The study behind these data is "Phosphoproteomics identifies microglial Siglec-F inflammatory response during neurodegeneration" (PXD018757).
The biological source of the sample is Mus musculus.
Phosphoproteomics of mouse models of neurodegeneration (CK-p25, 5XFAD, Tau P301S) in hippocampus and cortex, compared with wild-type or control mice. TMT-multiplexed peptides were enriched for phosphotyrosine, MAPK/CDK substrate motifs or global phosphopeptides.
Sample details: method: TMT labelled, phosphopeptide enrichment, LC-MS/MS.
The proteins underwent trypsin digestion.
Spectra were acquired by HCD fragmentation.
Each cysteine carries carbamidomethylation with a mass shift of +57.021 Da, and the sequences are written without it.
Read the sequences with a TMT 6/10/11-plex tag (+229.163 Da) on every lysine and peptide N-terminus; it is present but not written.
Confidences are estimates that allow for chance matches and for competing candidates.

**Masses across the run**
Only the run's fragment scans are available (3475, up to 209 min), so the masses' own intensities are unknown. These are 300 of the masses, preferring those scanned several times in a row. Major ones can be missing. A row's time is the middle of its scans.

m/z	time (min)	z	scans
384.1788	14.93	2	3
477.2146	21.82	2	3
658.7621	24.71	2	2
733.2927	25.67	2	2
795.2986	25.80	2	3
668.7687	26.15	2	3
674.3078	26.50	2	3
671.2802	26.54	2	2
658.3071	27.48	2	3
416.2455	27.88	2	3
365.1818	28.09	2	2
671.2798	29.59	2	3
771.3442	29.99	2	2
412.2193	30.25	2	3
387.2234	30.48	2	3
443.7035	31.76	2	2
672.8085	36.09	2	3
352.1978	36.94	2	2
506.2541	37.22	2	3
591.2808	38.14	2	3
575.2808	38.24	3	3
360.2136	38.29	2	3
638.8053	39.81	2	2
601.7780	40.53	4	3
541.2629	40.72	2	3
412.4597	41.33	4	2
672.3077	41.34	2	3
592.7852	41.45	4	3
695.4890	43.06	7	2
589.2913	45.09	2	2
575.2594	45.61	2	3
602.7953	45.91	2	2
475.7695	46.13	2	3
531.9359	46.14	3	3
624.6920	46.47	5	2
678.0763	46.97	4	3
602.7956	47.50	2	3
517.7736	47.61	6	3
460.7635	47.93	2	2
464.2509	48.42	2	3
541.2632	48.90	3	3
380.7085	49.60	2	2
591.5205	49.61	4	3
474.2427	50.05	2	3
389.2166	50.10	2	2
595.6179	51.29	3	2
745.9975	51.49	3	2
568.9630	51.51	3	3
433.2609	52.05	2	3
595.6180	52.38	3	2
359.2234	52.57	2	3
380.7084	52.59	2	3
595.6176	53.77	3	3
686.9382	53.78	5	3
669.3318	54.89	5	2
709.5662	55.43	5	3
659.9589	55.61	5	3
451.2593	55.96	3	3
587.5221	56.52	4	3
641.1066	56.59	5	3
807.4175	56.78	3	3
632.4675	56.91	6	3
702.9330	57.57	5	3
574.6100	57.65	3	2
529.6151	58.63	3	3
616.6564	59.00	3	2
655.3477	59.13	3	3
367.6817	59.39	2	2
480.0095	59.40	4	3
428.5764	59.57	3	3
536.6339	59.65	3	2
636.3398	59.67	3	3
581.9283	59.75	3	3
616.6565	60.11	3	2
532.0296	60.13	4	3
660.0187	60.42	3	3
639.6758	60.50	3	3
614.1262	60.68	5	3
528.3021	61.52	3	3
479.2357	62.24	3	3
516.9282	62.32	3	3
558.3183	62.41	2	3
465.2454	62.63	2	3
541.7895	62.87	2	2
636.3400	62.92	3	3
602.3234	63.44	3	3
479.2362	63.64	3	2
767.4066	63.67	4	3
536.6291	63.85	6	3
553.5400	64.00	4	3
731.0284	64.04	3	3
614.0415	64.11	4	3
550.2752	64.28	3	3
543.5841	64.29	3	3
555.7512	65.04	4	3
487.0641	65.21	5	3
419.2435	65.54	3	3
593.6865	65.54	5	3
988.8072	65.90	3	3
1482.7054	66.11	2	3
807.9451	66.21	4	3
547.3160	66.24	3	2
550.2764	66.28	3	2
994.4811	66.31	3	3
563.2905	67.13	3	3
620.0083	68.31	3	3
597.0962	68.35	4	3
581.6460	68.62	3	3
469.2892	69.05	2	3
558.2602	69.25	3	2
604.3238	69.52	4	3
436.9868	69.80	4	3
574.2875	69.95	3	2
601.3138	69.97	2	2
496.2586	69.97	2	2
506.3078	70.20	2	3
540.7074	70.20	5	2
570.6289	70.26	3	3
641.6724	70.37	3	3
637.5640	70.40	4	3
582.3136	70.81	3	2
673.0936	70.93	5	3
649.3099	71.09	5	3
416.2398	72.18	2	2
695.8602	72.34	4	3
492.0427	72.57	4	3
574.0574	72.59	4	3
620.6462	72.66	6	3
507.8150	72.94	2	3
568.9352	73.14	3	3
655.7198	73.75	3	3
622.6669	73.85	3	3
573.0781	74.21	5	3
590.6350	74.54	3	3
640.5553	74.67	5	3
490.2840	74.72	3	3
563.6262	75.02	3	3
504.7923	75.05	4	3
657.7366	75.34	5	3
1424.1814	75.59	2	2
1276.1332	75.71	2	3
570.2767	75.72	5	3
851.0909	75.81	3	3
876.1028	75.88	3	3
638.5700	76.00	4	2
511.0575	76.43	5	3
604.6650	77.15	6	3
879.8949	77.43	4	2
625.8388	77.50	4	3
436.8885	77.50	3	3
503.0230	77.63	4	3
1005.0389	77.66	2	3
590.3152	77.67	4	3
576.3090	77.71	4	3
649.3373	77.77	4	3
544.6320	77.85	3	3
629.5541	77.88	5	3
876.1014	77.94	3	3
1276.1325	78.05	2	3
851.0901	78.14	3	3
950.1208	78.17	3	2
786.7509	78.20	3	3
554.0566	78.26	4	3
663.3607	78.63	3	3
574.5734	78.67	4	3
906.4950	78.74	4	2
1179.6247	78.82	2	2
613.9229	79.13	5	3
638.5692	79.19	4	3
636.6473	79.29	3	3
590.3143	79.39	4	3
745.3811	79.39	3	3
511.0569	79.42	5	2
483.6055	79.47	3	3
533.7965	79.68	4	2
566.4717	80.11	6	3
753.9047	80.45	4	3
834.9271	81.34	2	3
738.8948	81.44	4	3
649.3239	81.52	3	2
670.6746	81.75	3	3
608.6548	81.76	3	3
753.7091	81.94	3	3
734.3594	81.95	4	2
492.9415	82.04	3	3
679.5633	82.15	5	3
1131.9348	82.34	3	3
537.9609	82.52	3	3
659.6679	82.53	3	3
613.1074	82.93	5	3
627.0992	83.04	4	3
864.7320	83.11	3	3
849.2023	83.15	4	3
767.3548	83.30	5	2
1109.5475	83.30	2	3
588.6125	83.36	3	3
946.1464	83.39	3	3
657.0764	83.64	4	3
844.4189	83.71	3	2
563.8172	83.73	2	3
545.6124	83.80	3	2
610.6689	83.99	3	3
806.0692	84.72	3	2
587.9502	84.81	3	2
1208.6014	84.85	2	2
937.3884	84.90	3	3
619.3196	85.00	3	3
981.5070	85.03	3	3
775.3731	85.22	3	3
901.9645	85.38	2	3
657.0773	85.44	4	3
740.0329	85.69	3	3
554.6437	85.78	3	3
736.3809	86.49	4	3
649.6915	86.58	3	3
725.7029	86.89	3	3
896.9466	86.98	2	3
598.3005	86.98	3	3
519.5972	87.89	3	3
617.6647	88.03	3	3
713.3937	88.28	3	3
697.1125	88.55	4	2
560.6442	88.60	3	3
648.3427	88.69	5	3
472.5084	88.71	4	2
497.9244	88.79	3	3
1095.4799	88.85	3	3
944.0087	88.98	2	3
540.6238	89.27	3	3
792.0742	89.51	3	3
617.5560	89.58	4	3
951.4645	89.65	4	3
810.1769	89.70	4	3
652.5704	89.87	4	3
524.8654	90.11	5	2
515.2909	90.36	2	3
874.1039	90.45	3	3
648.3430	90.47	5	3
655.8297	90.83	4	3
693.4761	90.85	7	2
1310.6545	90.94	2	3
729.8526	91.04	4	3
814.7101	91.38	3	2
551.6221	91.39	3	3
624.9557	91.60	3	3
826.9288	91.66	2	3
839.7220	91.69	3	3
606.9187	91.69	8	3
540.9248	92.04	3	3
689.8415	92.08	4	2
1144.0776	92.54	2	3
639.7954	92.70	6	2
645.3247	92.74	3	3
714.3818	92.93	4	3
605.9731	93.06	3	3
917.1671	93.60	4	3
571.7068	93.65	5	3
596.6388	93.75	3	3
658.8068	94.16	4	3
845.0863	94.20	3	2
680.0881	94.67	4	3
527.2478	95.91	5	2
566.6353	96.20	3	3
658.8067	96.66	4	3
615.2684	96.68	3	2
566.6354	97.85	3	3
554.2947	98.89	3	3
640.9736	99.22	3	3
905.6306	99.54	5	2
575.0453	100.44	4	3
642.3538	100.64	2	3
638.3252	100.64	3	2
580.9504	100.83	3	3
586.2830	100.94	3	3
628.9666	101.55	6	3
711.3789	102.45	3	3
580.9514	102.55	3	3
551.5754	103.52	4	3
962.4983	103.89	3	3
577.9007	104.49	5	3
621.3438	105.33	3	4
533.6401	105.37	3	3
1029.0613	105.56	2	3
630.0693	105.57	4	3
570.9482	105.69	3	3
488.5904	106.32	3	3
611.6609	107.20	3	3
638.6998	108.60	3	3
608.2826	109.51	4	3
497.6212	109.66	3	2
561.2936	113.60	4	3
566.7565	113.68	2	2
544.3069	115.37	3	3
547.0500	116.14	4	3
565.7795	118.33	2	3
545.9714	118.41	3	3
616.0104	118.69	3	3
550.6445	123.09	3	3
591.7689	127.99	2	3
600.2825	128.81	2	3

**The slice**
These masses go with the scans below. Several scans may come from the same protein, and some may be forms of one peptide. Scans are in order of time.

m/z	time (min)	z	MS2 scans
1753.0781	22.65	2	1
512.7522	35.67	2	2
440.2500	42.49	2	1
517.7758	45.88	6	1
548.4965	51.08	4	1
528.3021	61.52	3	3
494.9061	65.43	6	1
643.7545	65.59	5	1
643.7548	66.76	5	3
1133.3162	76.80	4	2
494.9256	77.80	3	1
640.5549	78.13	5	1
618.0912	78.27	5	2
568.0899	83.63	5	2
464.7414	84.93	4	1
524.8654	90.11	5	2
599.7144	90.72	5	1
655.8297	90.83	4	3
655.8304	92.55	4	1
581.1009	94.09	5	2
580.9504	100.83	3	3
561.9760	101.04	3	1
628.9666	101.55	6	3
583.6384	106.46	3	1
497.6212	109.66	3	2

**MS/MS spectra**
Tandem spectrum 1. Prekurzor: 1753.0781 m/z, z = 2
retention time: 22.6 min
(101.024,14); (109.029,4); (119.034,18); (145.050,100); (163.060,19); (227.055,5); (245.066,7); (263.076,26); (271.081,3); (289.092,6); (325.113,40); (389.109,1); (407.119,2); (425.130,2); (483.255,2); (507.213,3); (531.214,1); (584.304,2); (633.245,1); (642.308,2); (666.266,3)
Ions assigned: none
Matches: no reliable match

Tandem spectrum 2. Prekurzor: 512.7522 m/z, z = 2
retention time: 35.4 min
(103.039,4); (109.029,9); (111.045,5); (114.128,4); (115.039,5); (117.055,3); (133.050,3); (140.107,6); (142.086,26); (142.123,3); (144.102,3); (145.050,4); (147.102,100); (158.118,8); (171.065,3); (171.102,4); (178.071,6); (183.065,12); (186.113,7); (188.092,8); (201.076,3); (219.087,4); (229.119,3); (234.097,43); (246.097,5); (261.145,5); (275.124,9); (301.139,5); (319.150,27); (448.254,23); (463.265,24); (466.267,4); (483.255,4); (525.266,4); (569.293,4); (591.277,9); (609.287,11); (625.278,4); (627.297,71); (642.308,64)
Ions assigned: none
Matches: unidentified

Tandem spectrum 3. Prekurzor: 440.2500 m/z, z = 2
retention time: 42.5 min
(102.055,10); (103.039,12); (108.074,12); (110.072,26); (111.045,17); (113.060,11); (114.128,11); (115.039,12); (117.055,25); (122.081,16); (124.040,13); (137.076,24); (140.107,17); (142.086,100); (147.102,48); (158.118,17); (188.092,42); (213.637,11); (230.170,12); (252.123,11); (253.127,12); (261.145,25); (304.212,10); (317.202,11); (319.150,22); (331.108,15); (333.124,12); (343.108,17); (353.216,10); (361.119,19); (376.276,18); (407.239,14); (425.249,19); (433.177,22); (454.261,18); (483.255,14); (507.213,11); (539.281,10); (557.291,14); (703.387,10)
Ions assigned: none
Matches: unidentified

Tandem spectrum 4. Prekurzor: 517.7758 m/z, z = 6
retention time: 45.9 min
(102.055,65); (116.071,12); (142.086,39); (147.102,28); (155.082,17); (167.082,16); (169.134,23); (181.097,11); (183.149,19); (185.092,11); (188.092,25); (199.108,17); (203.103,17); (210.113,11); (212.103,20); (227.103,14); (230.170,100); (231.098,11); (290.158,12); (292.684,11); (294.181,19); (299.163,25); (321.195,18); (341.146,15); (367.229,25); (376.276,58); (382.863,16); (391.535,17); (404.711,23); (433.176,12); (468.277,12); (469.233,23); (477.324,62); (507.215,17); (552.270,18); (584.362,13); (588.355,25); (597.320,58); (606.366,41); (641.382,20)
Ions assigned: immonium E 102.055 | intact tag 230.170 | b3-H2O++ 290.158 | b3++ 299.163 | internal EPN 341.146 | b1 367.229 | y1 376.276 | b5++ 404.711 | b2 468.277 | b6++ 469.233 | y2 477.324 | internal PEK 584.362 | y3-H2O 588.355 | b3 597.320 | y3 606.366 | internal PEKG 641.382
Matches: {"HTEPNETT[Phospho]PLTEPEKGPVETK": "65%", "HTEPNET[Phospho]TPLTEPEKGPVETK": "20%", "HTEPNETTPLT[Phospho]EPEKGPVETK": "5%"}
Same sequence; the site is what is uncertain.
From: a variant or close relative of Neural cell adhesion molecule 1 (Ncam1, P13595)

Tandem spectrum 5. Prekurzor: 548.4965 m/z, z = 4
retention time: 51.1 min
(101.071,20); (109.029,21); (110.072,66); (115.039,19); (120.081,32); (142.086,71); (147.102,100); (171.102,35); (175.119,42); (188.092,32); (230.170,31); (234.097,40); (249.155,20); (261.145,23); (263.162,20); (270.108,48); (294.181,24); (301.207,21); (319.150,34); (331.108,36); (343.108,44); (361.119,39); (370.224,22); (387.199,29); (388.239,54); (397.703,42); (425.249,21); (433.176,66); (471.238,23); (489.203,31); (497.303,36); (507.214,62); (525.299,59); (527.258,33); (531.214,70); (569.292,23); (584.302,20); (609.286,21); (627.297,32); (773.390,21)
Ions assigned: immonium H 110.072 | immonium F 120.081 | y1 175.119 | intact tag 230.170 | internal PGD 270.108 | b1 301.207 | y3 387.199 | b2 388.239 | b6++ 397.703 | b7++ 471.238 | a3 497.303 | b3 525.299 | y5-H3PO4 527.258
Matches: {"ASHPGDFPLT[Phospho]PHAS[Phospho]PDR": "99%"}
From: Semaphorin-6B (Sema6b, O54951)

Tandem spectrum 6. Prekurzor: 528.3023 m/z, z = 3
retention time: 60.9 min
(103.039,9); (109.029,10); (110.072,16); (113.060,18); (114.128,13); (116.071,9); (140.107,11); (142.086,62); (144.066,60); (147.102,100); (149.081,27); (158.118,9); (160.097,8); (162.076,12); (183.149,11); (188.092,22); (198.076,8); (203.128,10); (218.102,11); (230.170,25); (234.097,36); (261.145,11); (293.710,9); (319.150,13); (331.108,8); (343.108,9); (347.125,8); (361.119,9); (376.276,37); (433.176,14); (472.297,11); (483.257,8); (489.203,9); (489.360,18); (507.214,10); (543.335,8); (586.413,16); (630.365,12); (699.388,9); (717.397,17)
Ions assigned: intact tag 230.170 | y3++ 293.710 | y1 376.276 | b2 472.297 | y2 489.360 | b3 543.335 | y3 586.413 | b4 630.365 | b5-H2O 699.388 | b5 717.397
Matches: {"IEASSVT[Phospho]PIK": "95%"}
From: Rab effector MyRIP (Myrip, Q8K3I4)

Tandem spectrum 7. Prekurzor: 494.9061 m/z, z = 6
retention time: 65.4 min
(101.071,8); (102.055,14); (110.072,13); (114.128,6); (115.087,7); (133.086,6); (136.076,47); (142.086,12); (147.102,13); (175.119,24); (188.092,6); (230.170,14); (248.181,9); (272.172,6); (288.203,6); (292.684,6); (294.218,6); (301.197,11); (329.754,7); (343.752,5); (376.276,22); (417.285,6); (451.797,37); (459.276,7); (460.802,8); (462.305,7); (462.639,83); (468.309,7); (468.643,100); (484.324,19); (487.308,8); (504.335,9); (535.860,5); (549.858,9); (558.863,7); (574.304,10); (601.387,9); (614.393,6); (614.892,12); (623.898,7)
Ions assigned: immonium Q 101.071 | immonium E 102.055 | immonium Y 136.076 | intact tag 230.170 | y3-NH3++ 292.684 | y3++ 301.197 | y1 376.276 | b2 459.276 | y2-NH3 487.308 | y2 504.335 | b3 574.304 | y3 601.387
Matches: {"TQDQQEY[Phospho]YVTTPGAEVEDPQK": "45%", "TQDQQEYY[Phospho]VTTPGAEVEDPQK": "25%", "TQDQQEYYVTT[Phospho]PGAEVEDPQK": "15%"}
Same sequence; the site is what is uncertain.
From: Ankyrin-2 (Ank2, Q8C8R3)

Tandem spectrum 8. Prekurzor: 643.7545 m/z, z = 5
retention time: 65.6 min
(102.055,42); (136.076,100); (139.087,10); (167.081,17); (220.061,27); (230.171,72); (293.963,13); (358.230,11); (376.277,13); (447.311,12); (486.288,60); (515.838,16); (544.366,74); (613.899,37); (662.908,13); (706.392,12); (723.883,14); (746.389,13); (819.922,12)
Ions assigned: immonium E 102.055 | immonium Y 136.076 | intact tag 230.171 | b1 358.230 | y1 376.277 | y2 447.311 | b2 486.288 | y5++ 515.838 | y3 544.366 | y7++ 613.899
Matches: {"QQPYQM[Oxidation]RPSLYALS[Phospho]PVKEPAK": "65%", "QQPYQM[Oxidation]RPS[Phospho]LYALSPVKEPAK": "10%", "QQPYQM[Oxidation]RPSLY[Phospho]ALSPVKEPAK": "5%", "QQPY[Phospho]QM[Oxidation]RPSLYALSPVKEPAK": "5%"}
Same sequence; the site is what is uncertain.
From: Synaptopodin (Synpo, Q8CC35)

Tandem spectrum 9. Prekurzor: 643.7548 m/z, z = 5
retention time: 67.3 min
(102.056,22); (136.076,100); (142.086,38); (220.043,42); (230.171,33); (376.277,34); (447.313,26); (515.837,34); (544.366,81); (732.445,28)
Ions assigned: immonium E 102.056 | immonium Y 136.076 | intact tag 230.171 | y1 376.277 | y2 447.313 | y5++ 515.837 | y3 544.366
Matches: {"QQPYQM[Oxidation]RPSLYALS[Phospho]PVKEPAK": "25%", "QQPY[Phospho]QM[Oxidation]RPSLYALSPVKEPAK": "15%", "QQPYQM[Oxidation]RPSLY[Phospho]ALSPVKEPAK": "10%", "QQPYQM[Oxidation]RPS[Phospho]LYALSPVKEPAK": "5%"}
Same sequence; the site is what is uncertain.
From: Synaptopodin (Synpo, Q8CC35), if the peptide is right

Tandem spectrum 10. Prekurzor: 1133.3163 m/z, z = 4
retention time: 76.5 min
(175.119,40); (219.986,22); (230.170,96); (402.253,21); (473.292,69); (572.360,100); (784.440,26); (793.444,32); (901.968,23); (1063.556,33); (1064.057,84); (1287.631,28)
Ions assigned: y1 175.119 | intact tag 230.170 | b2 402.253 | b3 473.292 | b4 572.360 | b6 784.440 | y17++ 1063.556 | y11 1287.631
Matches: {"ATAVPDS[Phospho]LCKTPEDIST[Phospho]PPEGTKPCLQTPVTSER": "20%", "ATAVPDS[Phospho]LCKT[Phospho]PEDISTPPEGTKPCLQTPVTSER": "15%", "ATAVPDSLCKT[Phospho]PEDIST[Phospho]PPEGTKPCLQTPVTSER": "10%", "ATAVPDS[Phospho]LCKTPEDIS[Phospho]TPPEGTKPCLQTPVTSER": "5%"}
Same sequence; the site is what is uncertain.
From: Ankyrin-2 (Ank2, Q8C8R3), if the peptide is right

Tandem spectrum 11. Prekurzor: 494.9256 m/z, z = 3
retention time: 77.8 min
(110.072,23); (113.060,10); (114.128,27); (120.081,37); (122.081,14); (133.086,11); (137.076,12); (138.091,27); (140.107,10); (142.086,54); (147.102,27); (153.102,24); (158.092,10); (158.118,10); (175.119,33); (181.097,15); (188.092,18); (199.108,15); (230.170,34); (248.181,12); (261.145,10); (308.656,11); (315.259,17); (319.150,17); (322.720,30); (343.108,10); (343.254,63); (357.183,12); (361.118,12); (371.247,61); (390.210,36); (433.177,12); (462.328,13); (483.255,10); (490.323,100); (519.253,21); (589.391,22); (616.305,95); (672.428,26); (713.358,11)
Ions assigned: immonium F 120.081 | y1-NH3 158.092 | y1 175.119 | intact tag 230.170 | y6++ 308.656 | a1 315.259 | b1 343.254 | y7++ 357.183 | y4 390.210 | a2 462.328 | b2 490.323 | y5 519.253 | b3 589.391 | y6 616.305 | b4-H3PO4 672.428 | y7 713.358
Matches: {"LFVT[Phospho]PPEGSAR": "99%"}
From: Ensconsin (Map7, O88735)

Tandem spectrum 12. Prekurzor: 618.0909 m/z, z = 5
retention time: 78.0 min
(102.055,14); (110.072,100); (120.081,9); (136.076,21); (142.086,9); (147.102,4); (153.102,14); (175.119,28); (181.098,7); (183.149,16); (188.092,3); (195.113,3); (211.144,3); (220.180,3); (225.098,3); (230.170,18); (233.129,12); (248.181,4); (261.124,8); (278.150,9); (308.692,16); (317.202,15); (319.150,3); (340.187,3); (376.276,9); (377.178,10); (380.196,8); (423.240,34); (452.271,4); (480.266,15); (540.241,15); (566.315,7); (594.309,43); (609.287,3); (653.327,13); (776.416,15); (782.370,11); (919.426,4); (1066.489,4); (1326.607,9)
Ions assigned: immonium E 102.055 | immonium H 110.072 | immonium F 120.081 | immonium Y 136.076 | y1 175.119 | internal PI-CO 183.149 | internal PP 195.113 | internal PI 211.144 | internal SH 225.098 | intact tag 230.170 | internal PY-CO 233.129 | internal PY 261.124 | b1 317.202 | internal PIE 340.187 | y3 377.178 | internal HEI 380.196 | a2 452.271 | b2 480.266 | y4 540.241 | a3 566.315 | b3 594.309 | y5 653.327 | b5-H3PO4 776.416 | y6 782.370 | y7 919.426 | y8 1066.489 | y10 1326.607
Matches: {"SYNVT[Phospho]PPPIEESHPYFHEIYSDR": "90%", "SYNVTPPPIEES[Phospho]HPYFHEIYSDR": "10%"}
Same sequence; the site is what is uncertain.
From: Bisphosphoglycerate mutase (Bpgm, P15327)

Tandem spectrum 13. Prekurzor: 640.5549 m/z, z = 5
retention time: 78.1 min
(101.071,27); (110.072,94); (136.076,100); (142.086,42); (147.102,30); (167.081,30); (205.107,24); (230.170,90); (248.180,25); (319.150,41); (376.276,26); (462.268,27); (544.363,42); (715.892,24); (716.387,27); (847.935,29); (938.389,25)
Ions assigned: none
Matches: none found

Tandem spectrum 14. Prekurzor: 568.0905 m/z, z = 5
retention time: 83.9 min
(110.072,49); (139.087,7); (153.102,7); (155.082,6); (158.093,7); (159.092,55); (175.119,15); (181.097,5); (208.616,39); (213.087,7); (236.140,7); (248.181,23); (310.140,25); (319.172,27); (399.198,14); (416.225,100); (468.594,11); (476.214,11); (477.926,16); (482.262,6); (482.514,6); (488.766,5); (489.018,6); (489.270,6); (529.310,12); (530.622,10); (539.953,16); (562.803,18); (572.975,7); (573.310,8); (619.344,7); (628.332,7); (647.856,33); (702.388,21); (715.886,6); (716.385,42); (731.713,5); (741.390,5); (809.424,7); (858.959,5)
Ions assigned: immonium H 110.072 | internal PG 155.082 | y1-NH3 158.093 | immonium W 159.092 | y1 175.119 | y4++ 208.616 | y3 319.172 | y4-NH3 399.198 | y4 416.225
Matches: {"HSTRPRVGT[Phospho]ASRTTGAAAWFPGSR": "55%"}

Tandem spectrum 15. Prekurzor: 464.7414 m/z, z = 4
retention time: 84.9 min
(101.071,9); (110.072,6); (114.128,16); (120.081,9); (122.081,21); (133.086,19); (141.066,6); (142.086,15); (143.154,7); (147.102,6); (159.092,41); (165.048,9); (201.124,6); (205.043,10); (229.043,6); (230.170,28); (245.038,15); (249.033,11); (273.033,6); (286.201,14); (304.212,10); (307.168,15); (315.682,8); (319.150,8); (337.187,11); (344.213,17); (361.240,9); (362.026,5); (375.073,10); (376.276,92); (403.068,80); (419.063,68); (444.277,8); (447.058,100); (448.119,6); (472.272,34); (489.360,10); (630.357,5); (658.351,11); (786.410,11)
Ions assigned: immonium Q 101.071 | immonium W 159.092 | intact tag 230.170 | b1 344.213 | y1 376.276 | a2 444.277 | b2 472.272 | y2 489.360 | a3 630.357 | b3 658.351 | b4 786.410
Matches: {"NQWQLS[Phospho]ADDLK": "99%"}
From: 2',3'-cyclic-nucleotide 3'-phosphodiesterase (Cnp, P16330)

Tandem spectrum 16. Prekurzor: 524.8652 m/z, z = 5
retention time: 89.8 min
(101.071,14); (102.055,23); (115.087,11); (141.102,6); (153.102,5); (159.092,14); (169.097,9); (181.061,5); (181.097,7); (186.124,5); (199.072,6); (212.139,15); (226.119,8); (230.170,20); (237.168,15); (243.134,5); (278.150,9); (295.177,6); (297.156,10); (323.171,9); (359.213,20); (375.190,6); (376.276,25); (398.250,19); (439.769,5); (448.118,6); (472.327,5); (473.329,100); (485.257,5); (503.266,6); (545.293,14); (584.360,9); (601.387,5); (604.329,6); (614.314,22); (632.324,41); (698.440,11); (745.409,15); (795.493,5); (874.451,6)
Ions assigned: immonium Q 101.071 | immonium E 102.055 | internal PA-CO 141.102 | immonium W 159.092 | internal PA 169.097 | internal PQ 226.119 | intact tag 230.170 | y2++ 237.168 | internal LE 243.134 | internal PAQ 297.156 | internal PPQ 323.171 | b1 359.213 | y1 376.276 | y5++ 398.250 | y6-H3PO4++ 439.769 | y2 473.329 | b2 545.293 | y3-NH3 584.360 | y3 601.387 | a3 604.329 | b3-H2O 614.314 | b3 632.324 | y4 698.440 | b4 745.409 | y5 795.493 | b5 874.451
Matches: {"EWSLESSPAQNWT[Phospho]PPQPK": "50%", "EWSLESS[Phospho]PAQNWTPPQPK": "40%", "EWSLES[Phospho]SPAQNWTPPQPK": "5%"}
Same sequence; the site is what is uncertain.
From: ADP-ribosylation factor GTPase-activating protein 1 (Arfgap1, Q9EPJ9)

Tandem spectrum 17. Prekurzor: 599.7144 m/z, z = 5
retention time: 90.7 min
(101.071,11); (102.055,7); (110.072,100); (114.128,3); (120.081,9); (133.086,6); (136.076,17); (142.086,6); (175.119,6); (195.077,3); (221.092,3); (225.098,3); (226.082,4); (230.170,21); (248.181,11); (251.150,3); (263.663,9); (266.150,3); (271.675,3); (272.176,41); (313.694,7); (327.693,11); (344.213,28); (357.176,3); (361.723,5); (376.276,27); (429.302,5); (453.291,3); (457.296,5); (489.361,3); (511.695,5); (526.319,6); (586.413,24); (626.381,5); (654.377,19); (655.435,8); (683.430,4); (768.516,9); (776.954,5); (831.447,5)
Ions assigned: immonium Q 101.071 | immonium E 102.055 | immonium H 110.072 | immonium Y 136.076 | internal GY 221.092 | internal SH 225.098 | intact tag 230.170 | internal HI 251.150 | b1 344.213 | internal IEN 357.176 | y1 376.276 | a2 429.302 | y6-H3PO4++ 453.291 | b2 457.296 | y2 489.361 | b3-H3PO4 526.319 | y3 586.413 | b4-H3PO4 654.377 | y4-H3PO4 655.435 | y5-H3PO4 768.516 | y12-H3PO4++ 776.954
Matches: {"NLS[Phospho]QIENVHGYVLQSHIS[Phospho]PLK": "99%"}
From: Disks large homolog 2 (Dlg2, Q91XM9)

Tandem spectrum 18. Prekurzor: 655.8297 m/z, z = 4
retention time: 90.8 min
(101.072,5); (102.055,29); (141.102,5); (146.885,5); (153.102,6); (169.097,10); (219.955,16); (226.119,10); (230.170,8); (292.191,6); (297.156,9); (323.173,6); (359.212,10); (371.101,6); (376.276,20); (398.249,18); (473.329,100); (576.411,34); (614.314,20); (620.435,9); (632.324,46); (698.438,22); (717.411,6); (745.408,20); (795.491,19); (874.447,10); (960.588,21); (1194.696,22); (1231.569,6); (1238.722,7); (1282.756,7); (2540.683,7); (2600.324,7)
Ions assigned: immonium Q 101.072 | immonium E 102.055 | internal PA-CO 141.102 | internal PA 169.097 | internal PQ 226.119 | intact tag 230.170 | internal PAQ 297.156 | internal PPQ 323.173 | b1 359.212 | y1 376.276 | y5++ 398.249 | y2 473.329 | b3-H2O 614.314 | b3 632.324 | y4 698.438 | a4 717.411 | b4 745.408 | y5 795.491 | b5 874.447
Matches: {"EWSLESS[Phospho]PAQNWTPPQPK": "65%", "EWSLES[Phospho]SPAQNWTPPQPK": "15%", "EWSLESSPAQNWT[Phospho]PPQPK": "10%"}
Same sequence; the site is what is uncertain.
From: ADP-ribosylation factor GTPase-activating protein 1 (Arfgap1, Q9EPJ9)

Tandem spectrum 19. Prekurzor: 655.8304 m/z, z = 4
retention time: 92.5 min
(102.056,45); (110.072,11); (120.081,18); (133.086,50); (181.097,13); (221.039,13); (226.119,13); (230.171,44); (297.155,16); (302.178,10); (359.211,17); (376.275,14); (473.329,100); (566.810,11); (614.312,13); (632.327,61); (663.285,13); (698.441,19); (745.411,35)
Ions assigned: immonium E 102.056 | internal PQ 226.119 | intact tag 230.171 | internal PAQ 297.155 | b1 359.211 | y1 376.275 | y2 473.329 | b3-H2O 614.312 | b3 632.327 | y4 698.441 | b4 745.411
Matches: {"EWSLESS[Phospho]PAQNWTPPQPK": "55%", "EWSLES[Phospho]SPAQNWTPPQPK": "20%", "EWSLESSPAQNWT[Phospho]PPQPK": "15%"}
Same sequence; the site is what is uncertain.
From: ADP-ribosylation factor GTPase-activating protein 1 (Arfgap1, Q9EPJ9)

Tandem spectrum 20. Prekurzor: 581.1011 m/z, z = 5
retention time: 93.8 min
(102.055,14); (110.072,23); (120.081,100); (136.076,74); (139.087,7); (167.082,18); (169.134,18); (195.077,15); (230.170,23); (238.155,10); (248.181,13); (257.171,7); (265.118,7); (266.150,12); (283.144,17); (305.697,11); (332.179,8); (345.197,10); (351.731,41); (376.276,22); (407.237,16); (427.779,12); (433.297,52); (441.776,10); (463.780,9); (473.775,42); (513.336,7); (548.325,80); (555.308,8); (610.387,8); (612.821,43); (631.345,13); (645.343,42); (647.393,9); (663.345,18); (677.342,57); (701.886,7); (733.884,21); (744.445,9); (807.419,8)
Ions assigned: immonium E 102.055 | immonium F 120.081 | immonium Y 136.076 | intact tag 230.170 | internal YT 265.118 | y3-NH3++ 266.150 | b1 345.197 | b2++ 351.731 | y1 376.276 | y6-H3PO4++ 407.237 | y2 433.297 | y7-H3PO4++ 463.780 | b4++ 473.775 | y3 548.325 | b5++ 555.308 | b6++ 612.821 | y4 647.393 | b7++ 677.342 | b8++ 733.884 | y5 744.445 | b9++ 807.419
Matches: {"DKPM[Oxidation]YDEIFYTLS[Phospho]PVDGK": "98%"}
From: EH domain-containing protein 3 (Ehd3, Q9QXY6)

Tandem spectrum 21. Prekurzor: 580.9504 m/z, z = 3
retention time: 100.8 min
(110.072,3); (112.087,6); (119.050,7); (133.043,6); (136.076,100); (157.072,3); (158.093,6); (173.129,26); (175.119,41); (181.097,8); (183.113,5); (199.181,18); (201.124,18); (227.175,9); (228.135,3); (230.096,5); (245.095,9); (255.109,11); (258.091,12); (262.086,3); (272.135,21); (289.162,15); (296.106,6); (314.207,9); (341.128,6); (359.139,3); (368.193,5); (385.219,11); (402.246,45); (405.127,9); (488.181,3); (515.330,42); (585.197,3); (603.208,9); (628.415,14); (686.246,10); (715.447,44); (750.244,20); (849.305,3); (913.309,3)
Ions assigned: none
Matches: no reliable match

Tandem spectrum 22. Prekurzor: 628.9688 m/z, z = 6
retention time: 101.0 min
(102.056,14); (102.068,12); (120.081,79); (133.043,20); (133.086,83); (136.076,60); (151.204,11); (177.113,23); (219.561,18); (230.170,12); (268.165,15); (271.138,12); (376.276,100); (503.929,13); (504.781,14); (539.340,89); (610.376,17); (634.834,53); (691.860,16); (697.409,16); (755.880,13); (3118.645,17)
Ions assigned: immonium E 102.056 | immonium F 120.081 | immonium C(cam) 133.043 | immonium Y 136.076 | intact tag 230.170 | y1 376.276 | y2 539.340 | y3 610.376 | b9++ 634.834 | b10++ 691.860 | y4 697.409
Matches: {"RPEFFTFGGNTAALT[Phospho]PLS[Phospho]PSTSENCSAYK": "20%", "RPEFFTFGGNTAALTPLS[Phospho]PSTS[Phospho]ENCSAYK": "5%", "RPEFFTFGGNTAALTPLS[Phospho]PS[Phospho]TSENCSAYK": "5%"}
Same sequence; the site is what is uncertain.
From: Trafficking protein particle complex 8 (Trappc8, A0A286YCX6), if the peptide is right

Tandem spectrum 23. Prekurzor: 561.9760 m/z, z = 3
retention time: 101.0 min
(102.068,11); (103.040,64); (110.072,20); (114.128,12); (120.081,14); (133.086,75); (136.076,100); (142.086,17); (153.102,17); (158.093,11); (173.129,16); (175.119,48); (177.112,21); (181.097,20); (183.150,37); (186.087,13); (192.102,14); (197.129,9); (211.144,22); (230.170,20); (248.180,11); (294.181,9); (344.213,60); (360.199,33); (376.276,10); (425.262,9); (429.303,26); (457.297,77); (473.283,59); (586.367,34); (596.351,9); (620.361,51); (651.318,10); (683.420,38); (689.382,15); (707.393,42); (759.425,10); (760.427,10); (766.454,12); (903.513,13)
Ions assigned: immonium Y 136.076 | y1-NH3 158.093 | y1 175.119 | internal PL-CO 183.150 | internal GQ 186.087 | internal PL 211.144 | intact tag 230.170 | b1 344.213 | y3 360.199 | a2 429.303 | b2 457.297 | y4 473.283 | y5 586.367 | b3 620.361 | y6 683.420 | b4-H2O 689.382 | b4 707.393 | y7-H3PO4 766.454 | b6-H3PO4 903.513
Matches: {"NIYSLT[Phospho]PLLGQR": "99%"}
From: Epoxide hydrolase 1 (Ephx1, Q9D379)

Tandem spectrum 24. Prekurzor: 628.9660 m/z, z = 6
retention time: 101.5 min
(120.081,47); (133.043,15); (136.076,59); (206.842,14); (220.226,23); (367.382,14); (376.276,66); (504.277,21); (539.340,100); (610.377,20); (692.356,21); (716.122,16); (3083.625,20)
Ions assigned: none
Matches: no peptide assigned

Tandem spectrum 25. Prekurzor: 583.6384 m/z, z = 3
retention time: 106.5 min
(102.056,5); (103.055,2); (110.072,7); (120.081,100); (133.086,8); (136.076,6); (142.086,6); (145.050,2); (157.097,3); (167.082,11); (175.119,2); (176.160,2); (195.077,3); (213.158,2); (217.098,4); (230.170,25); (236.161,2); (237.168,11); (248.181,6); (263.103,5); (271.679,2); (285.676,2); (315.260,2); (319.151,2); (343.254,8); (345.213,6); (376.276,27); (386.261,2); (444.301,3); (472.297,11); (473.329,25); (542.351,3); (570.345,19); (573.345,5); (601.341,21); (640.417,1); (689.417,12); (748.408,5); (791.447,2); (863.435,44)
Ions assigned: immonium E 102.056 | immonium F 120.081 | intact tag 230.170 | y2++ 237.168 | internal FD 263.103 | y3-H3PO4++ 271.679 | a1 315.260 | b1 343.254 | y4-H3PO4++ 345.213 | y1 376.276 | a2 444.301 | b2 472.297 | y2 473.329 | y3-H3PO4 542.351 | a3 573.345 | b3 601.341 | y4-H3PO4 689.417 | b4 748.408 | b5 863.435
Matches: {"LEEFDVFS[Phospho]PK": "99%"}
From: Rho GTPase-activating protein 7 (Dlc1, E9PXD2)

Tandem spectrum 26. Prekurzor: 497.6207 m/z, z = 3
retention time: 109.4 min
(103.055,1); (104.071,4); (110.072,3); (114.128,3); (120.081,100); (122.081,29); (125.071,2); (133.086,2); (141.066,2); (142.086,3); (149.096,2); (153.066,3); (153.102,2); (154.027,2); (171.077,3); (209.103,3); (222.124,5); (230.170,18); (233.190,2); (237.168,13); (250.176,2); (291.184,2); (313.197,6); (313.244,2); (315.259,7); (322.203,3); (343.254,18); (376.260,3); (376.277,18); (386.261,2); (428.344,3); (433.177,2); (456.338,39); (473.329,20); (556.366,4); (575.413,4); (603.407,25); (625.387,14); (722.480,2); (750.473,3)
Ions assigned: immonium F 120.081 | intact tag 230.170 | y2++ 237.168 | a1 315.259 | y4-H3PO4++ 322.203 | b1 343.254 | y1 376.277 | a2 428.344 | b2 456.338 | y2 473.329 | y3-H3PO4 556.366 | a3 575.413 | b3 603.407 | a4 722.480 | b4 750.473
Matches: {"ILFFST[Phospho]PK": "90%", "ILFFS[Phospho]TPK": "10%"}
Same sequence; the site is what is uncertain.
From: 26S proteasome non-ATPase regulatory subunit 8 (Psmd8, Q9CX56)

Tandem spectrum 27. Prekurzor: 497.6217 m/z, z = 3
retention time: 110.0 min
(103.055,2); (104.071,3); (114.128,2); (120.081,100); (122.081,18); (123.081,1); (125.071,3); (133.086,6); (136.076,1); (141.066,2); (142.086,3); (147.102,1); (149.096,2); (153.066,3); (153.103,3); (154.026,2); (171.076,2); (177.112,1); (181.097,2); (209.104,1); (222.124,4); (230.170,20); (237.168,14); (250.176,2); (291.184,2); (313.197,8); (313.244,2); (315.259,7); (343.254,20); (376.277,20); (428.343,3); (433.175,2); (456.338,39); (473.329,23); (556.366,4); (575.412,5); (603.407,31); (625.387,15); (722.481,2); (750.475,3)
The same precursor as scan 26. Shared peaks include that scan's b1, b2, b3, b4, y1, y2 and y2++.
Ions assigned: immonium F 120.081 | intact tag 230.170 | y2++ 237.168 | a1 315.259 | b1 343.254 | y1 376.277 | a2 428.343 | b2 456.338 | y2 473.329 | y3-H3PO4 556.366 | a3 575.412 | b3 603.407 | a4 722.481 | b4 750.475
Matches: {"ILFFST[Phospho]PK": "70%", "ILFFS[Phospho]TPK": "25%"}
Same sequence; the site is what is uncertain.
From: 26S proteasome non-ATPase regulatory subunit 8 (Psmd8, Q9CX56)

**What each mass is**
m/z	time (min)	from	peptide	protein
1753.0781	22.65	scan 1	unlabelled	-
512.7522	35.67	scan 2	unlabelled	-
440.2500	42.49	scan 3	unlabelled	-
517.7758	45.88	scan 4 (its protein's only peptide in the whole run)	HTEPNETT[Phospho]PLTEPEKGPVETK (site uncertain)	a variant or close relative of Ncam1 (rests on one peptide)
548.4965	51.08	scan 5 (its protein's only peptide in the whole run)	ASHPGDFPLT[Phospho]PHAS[Phospho]PDR	Sema6b (rests on one peptide)
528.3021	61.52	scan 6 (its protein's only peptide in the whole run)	IEASSVT[Phospho]PIK	Myrip (rests on one peptide)
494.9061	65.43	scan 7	TQDQQEY[Phospho]YVTTPGAEVEDPQK (site uncertain)	Ank2
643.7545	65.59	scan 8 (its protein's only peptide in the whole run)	QQPYQM[Oxidation]RPSLYALS[Phospho]PVKEPAK (site uncertain)	Synpo (rests on one peptide)
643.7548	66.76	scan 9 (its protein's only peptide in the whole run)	QQPYQM[Oxidation]RPSLYALS[Phospho]PVKEPAK (only a guess)	Synpo, if the peptide is right (rests on one peptide)
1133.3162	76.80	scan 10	ATAVPDS[Phospho]LCKTPEDIST[Phospho]PPEGTKPCLQTPVTSER (only a guess)	Ank2, if the peptide is right
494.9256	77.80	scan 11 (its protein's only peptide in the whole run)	LFVT[Phospho]PPEGSAR	Map7 (rests on one peptide)
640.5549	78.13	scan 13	unlabelled	-
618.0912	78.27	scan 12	SYNVT[Phospho]PPPIEESHPYFHEIYSDR (site uncertain)	Bpgm
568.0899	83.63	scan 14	HSTRPRVGT[Phospho]ASRTTGAAAWFPGSR (uncertain)	-
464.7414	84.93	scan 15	NQWQLS[Phospho]ADDLK	Cnp
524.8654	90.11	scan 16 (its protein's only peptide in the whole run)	EWSLESSPAQNWT[Phospho]PPQPK (site uncertain)	Arfgap1 (rests on one peptide)
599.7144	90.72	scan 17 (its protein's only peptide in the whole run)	NLS[Phospho]QIENVHGYVLQSHIS[Phospho]PLK	Dlg2 (rests on one peptide)
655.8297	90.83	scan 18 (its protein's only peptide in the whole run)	EWSLESS[Phospho]PAQNWTPPQPK (site uncertain)	Arfgap1 (rests on one peptide)
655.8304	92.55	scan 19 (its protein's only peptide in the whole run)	EWSLESS[Phospho]PAQNWTPPQPK (site uncertain)	Arfgap1 (rests on one peptide)
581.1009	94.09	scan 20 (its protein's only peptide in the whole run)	DKPM[Oxidation]YDEIFYTLS[Phospho]PVDGK	Ehd3 (rests on one peptide)
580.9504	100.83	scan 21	unlabelled	-
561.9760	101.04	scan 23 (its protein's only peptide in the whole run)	NIYSLT[Phospho]PLLGQR	Ephx1 (rests on one peptide)
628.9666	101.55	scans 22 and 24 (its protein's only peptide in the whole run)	RPEFFTFGGNTAALT[Phospho]PLS[Phospho]PSTSENCSAYK (only a guess)	Trappc8, if the peptide is right (rests on one peptide)
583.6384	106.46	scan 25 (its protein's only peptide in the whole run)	LEEFDVFS[Phospho]PK	Dlc1 (rests on one peptide)
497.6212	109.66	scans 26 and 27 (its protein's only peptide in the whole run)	ILFFST[Phospho]PK (site uncertain)	Psmd8 (rests on one peptide)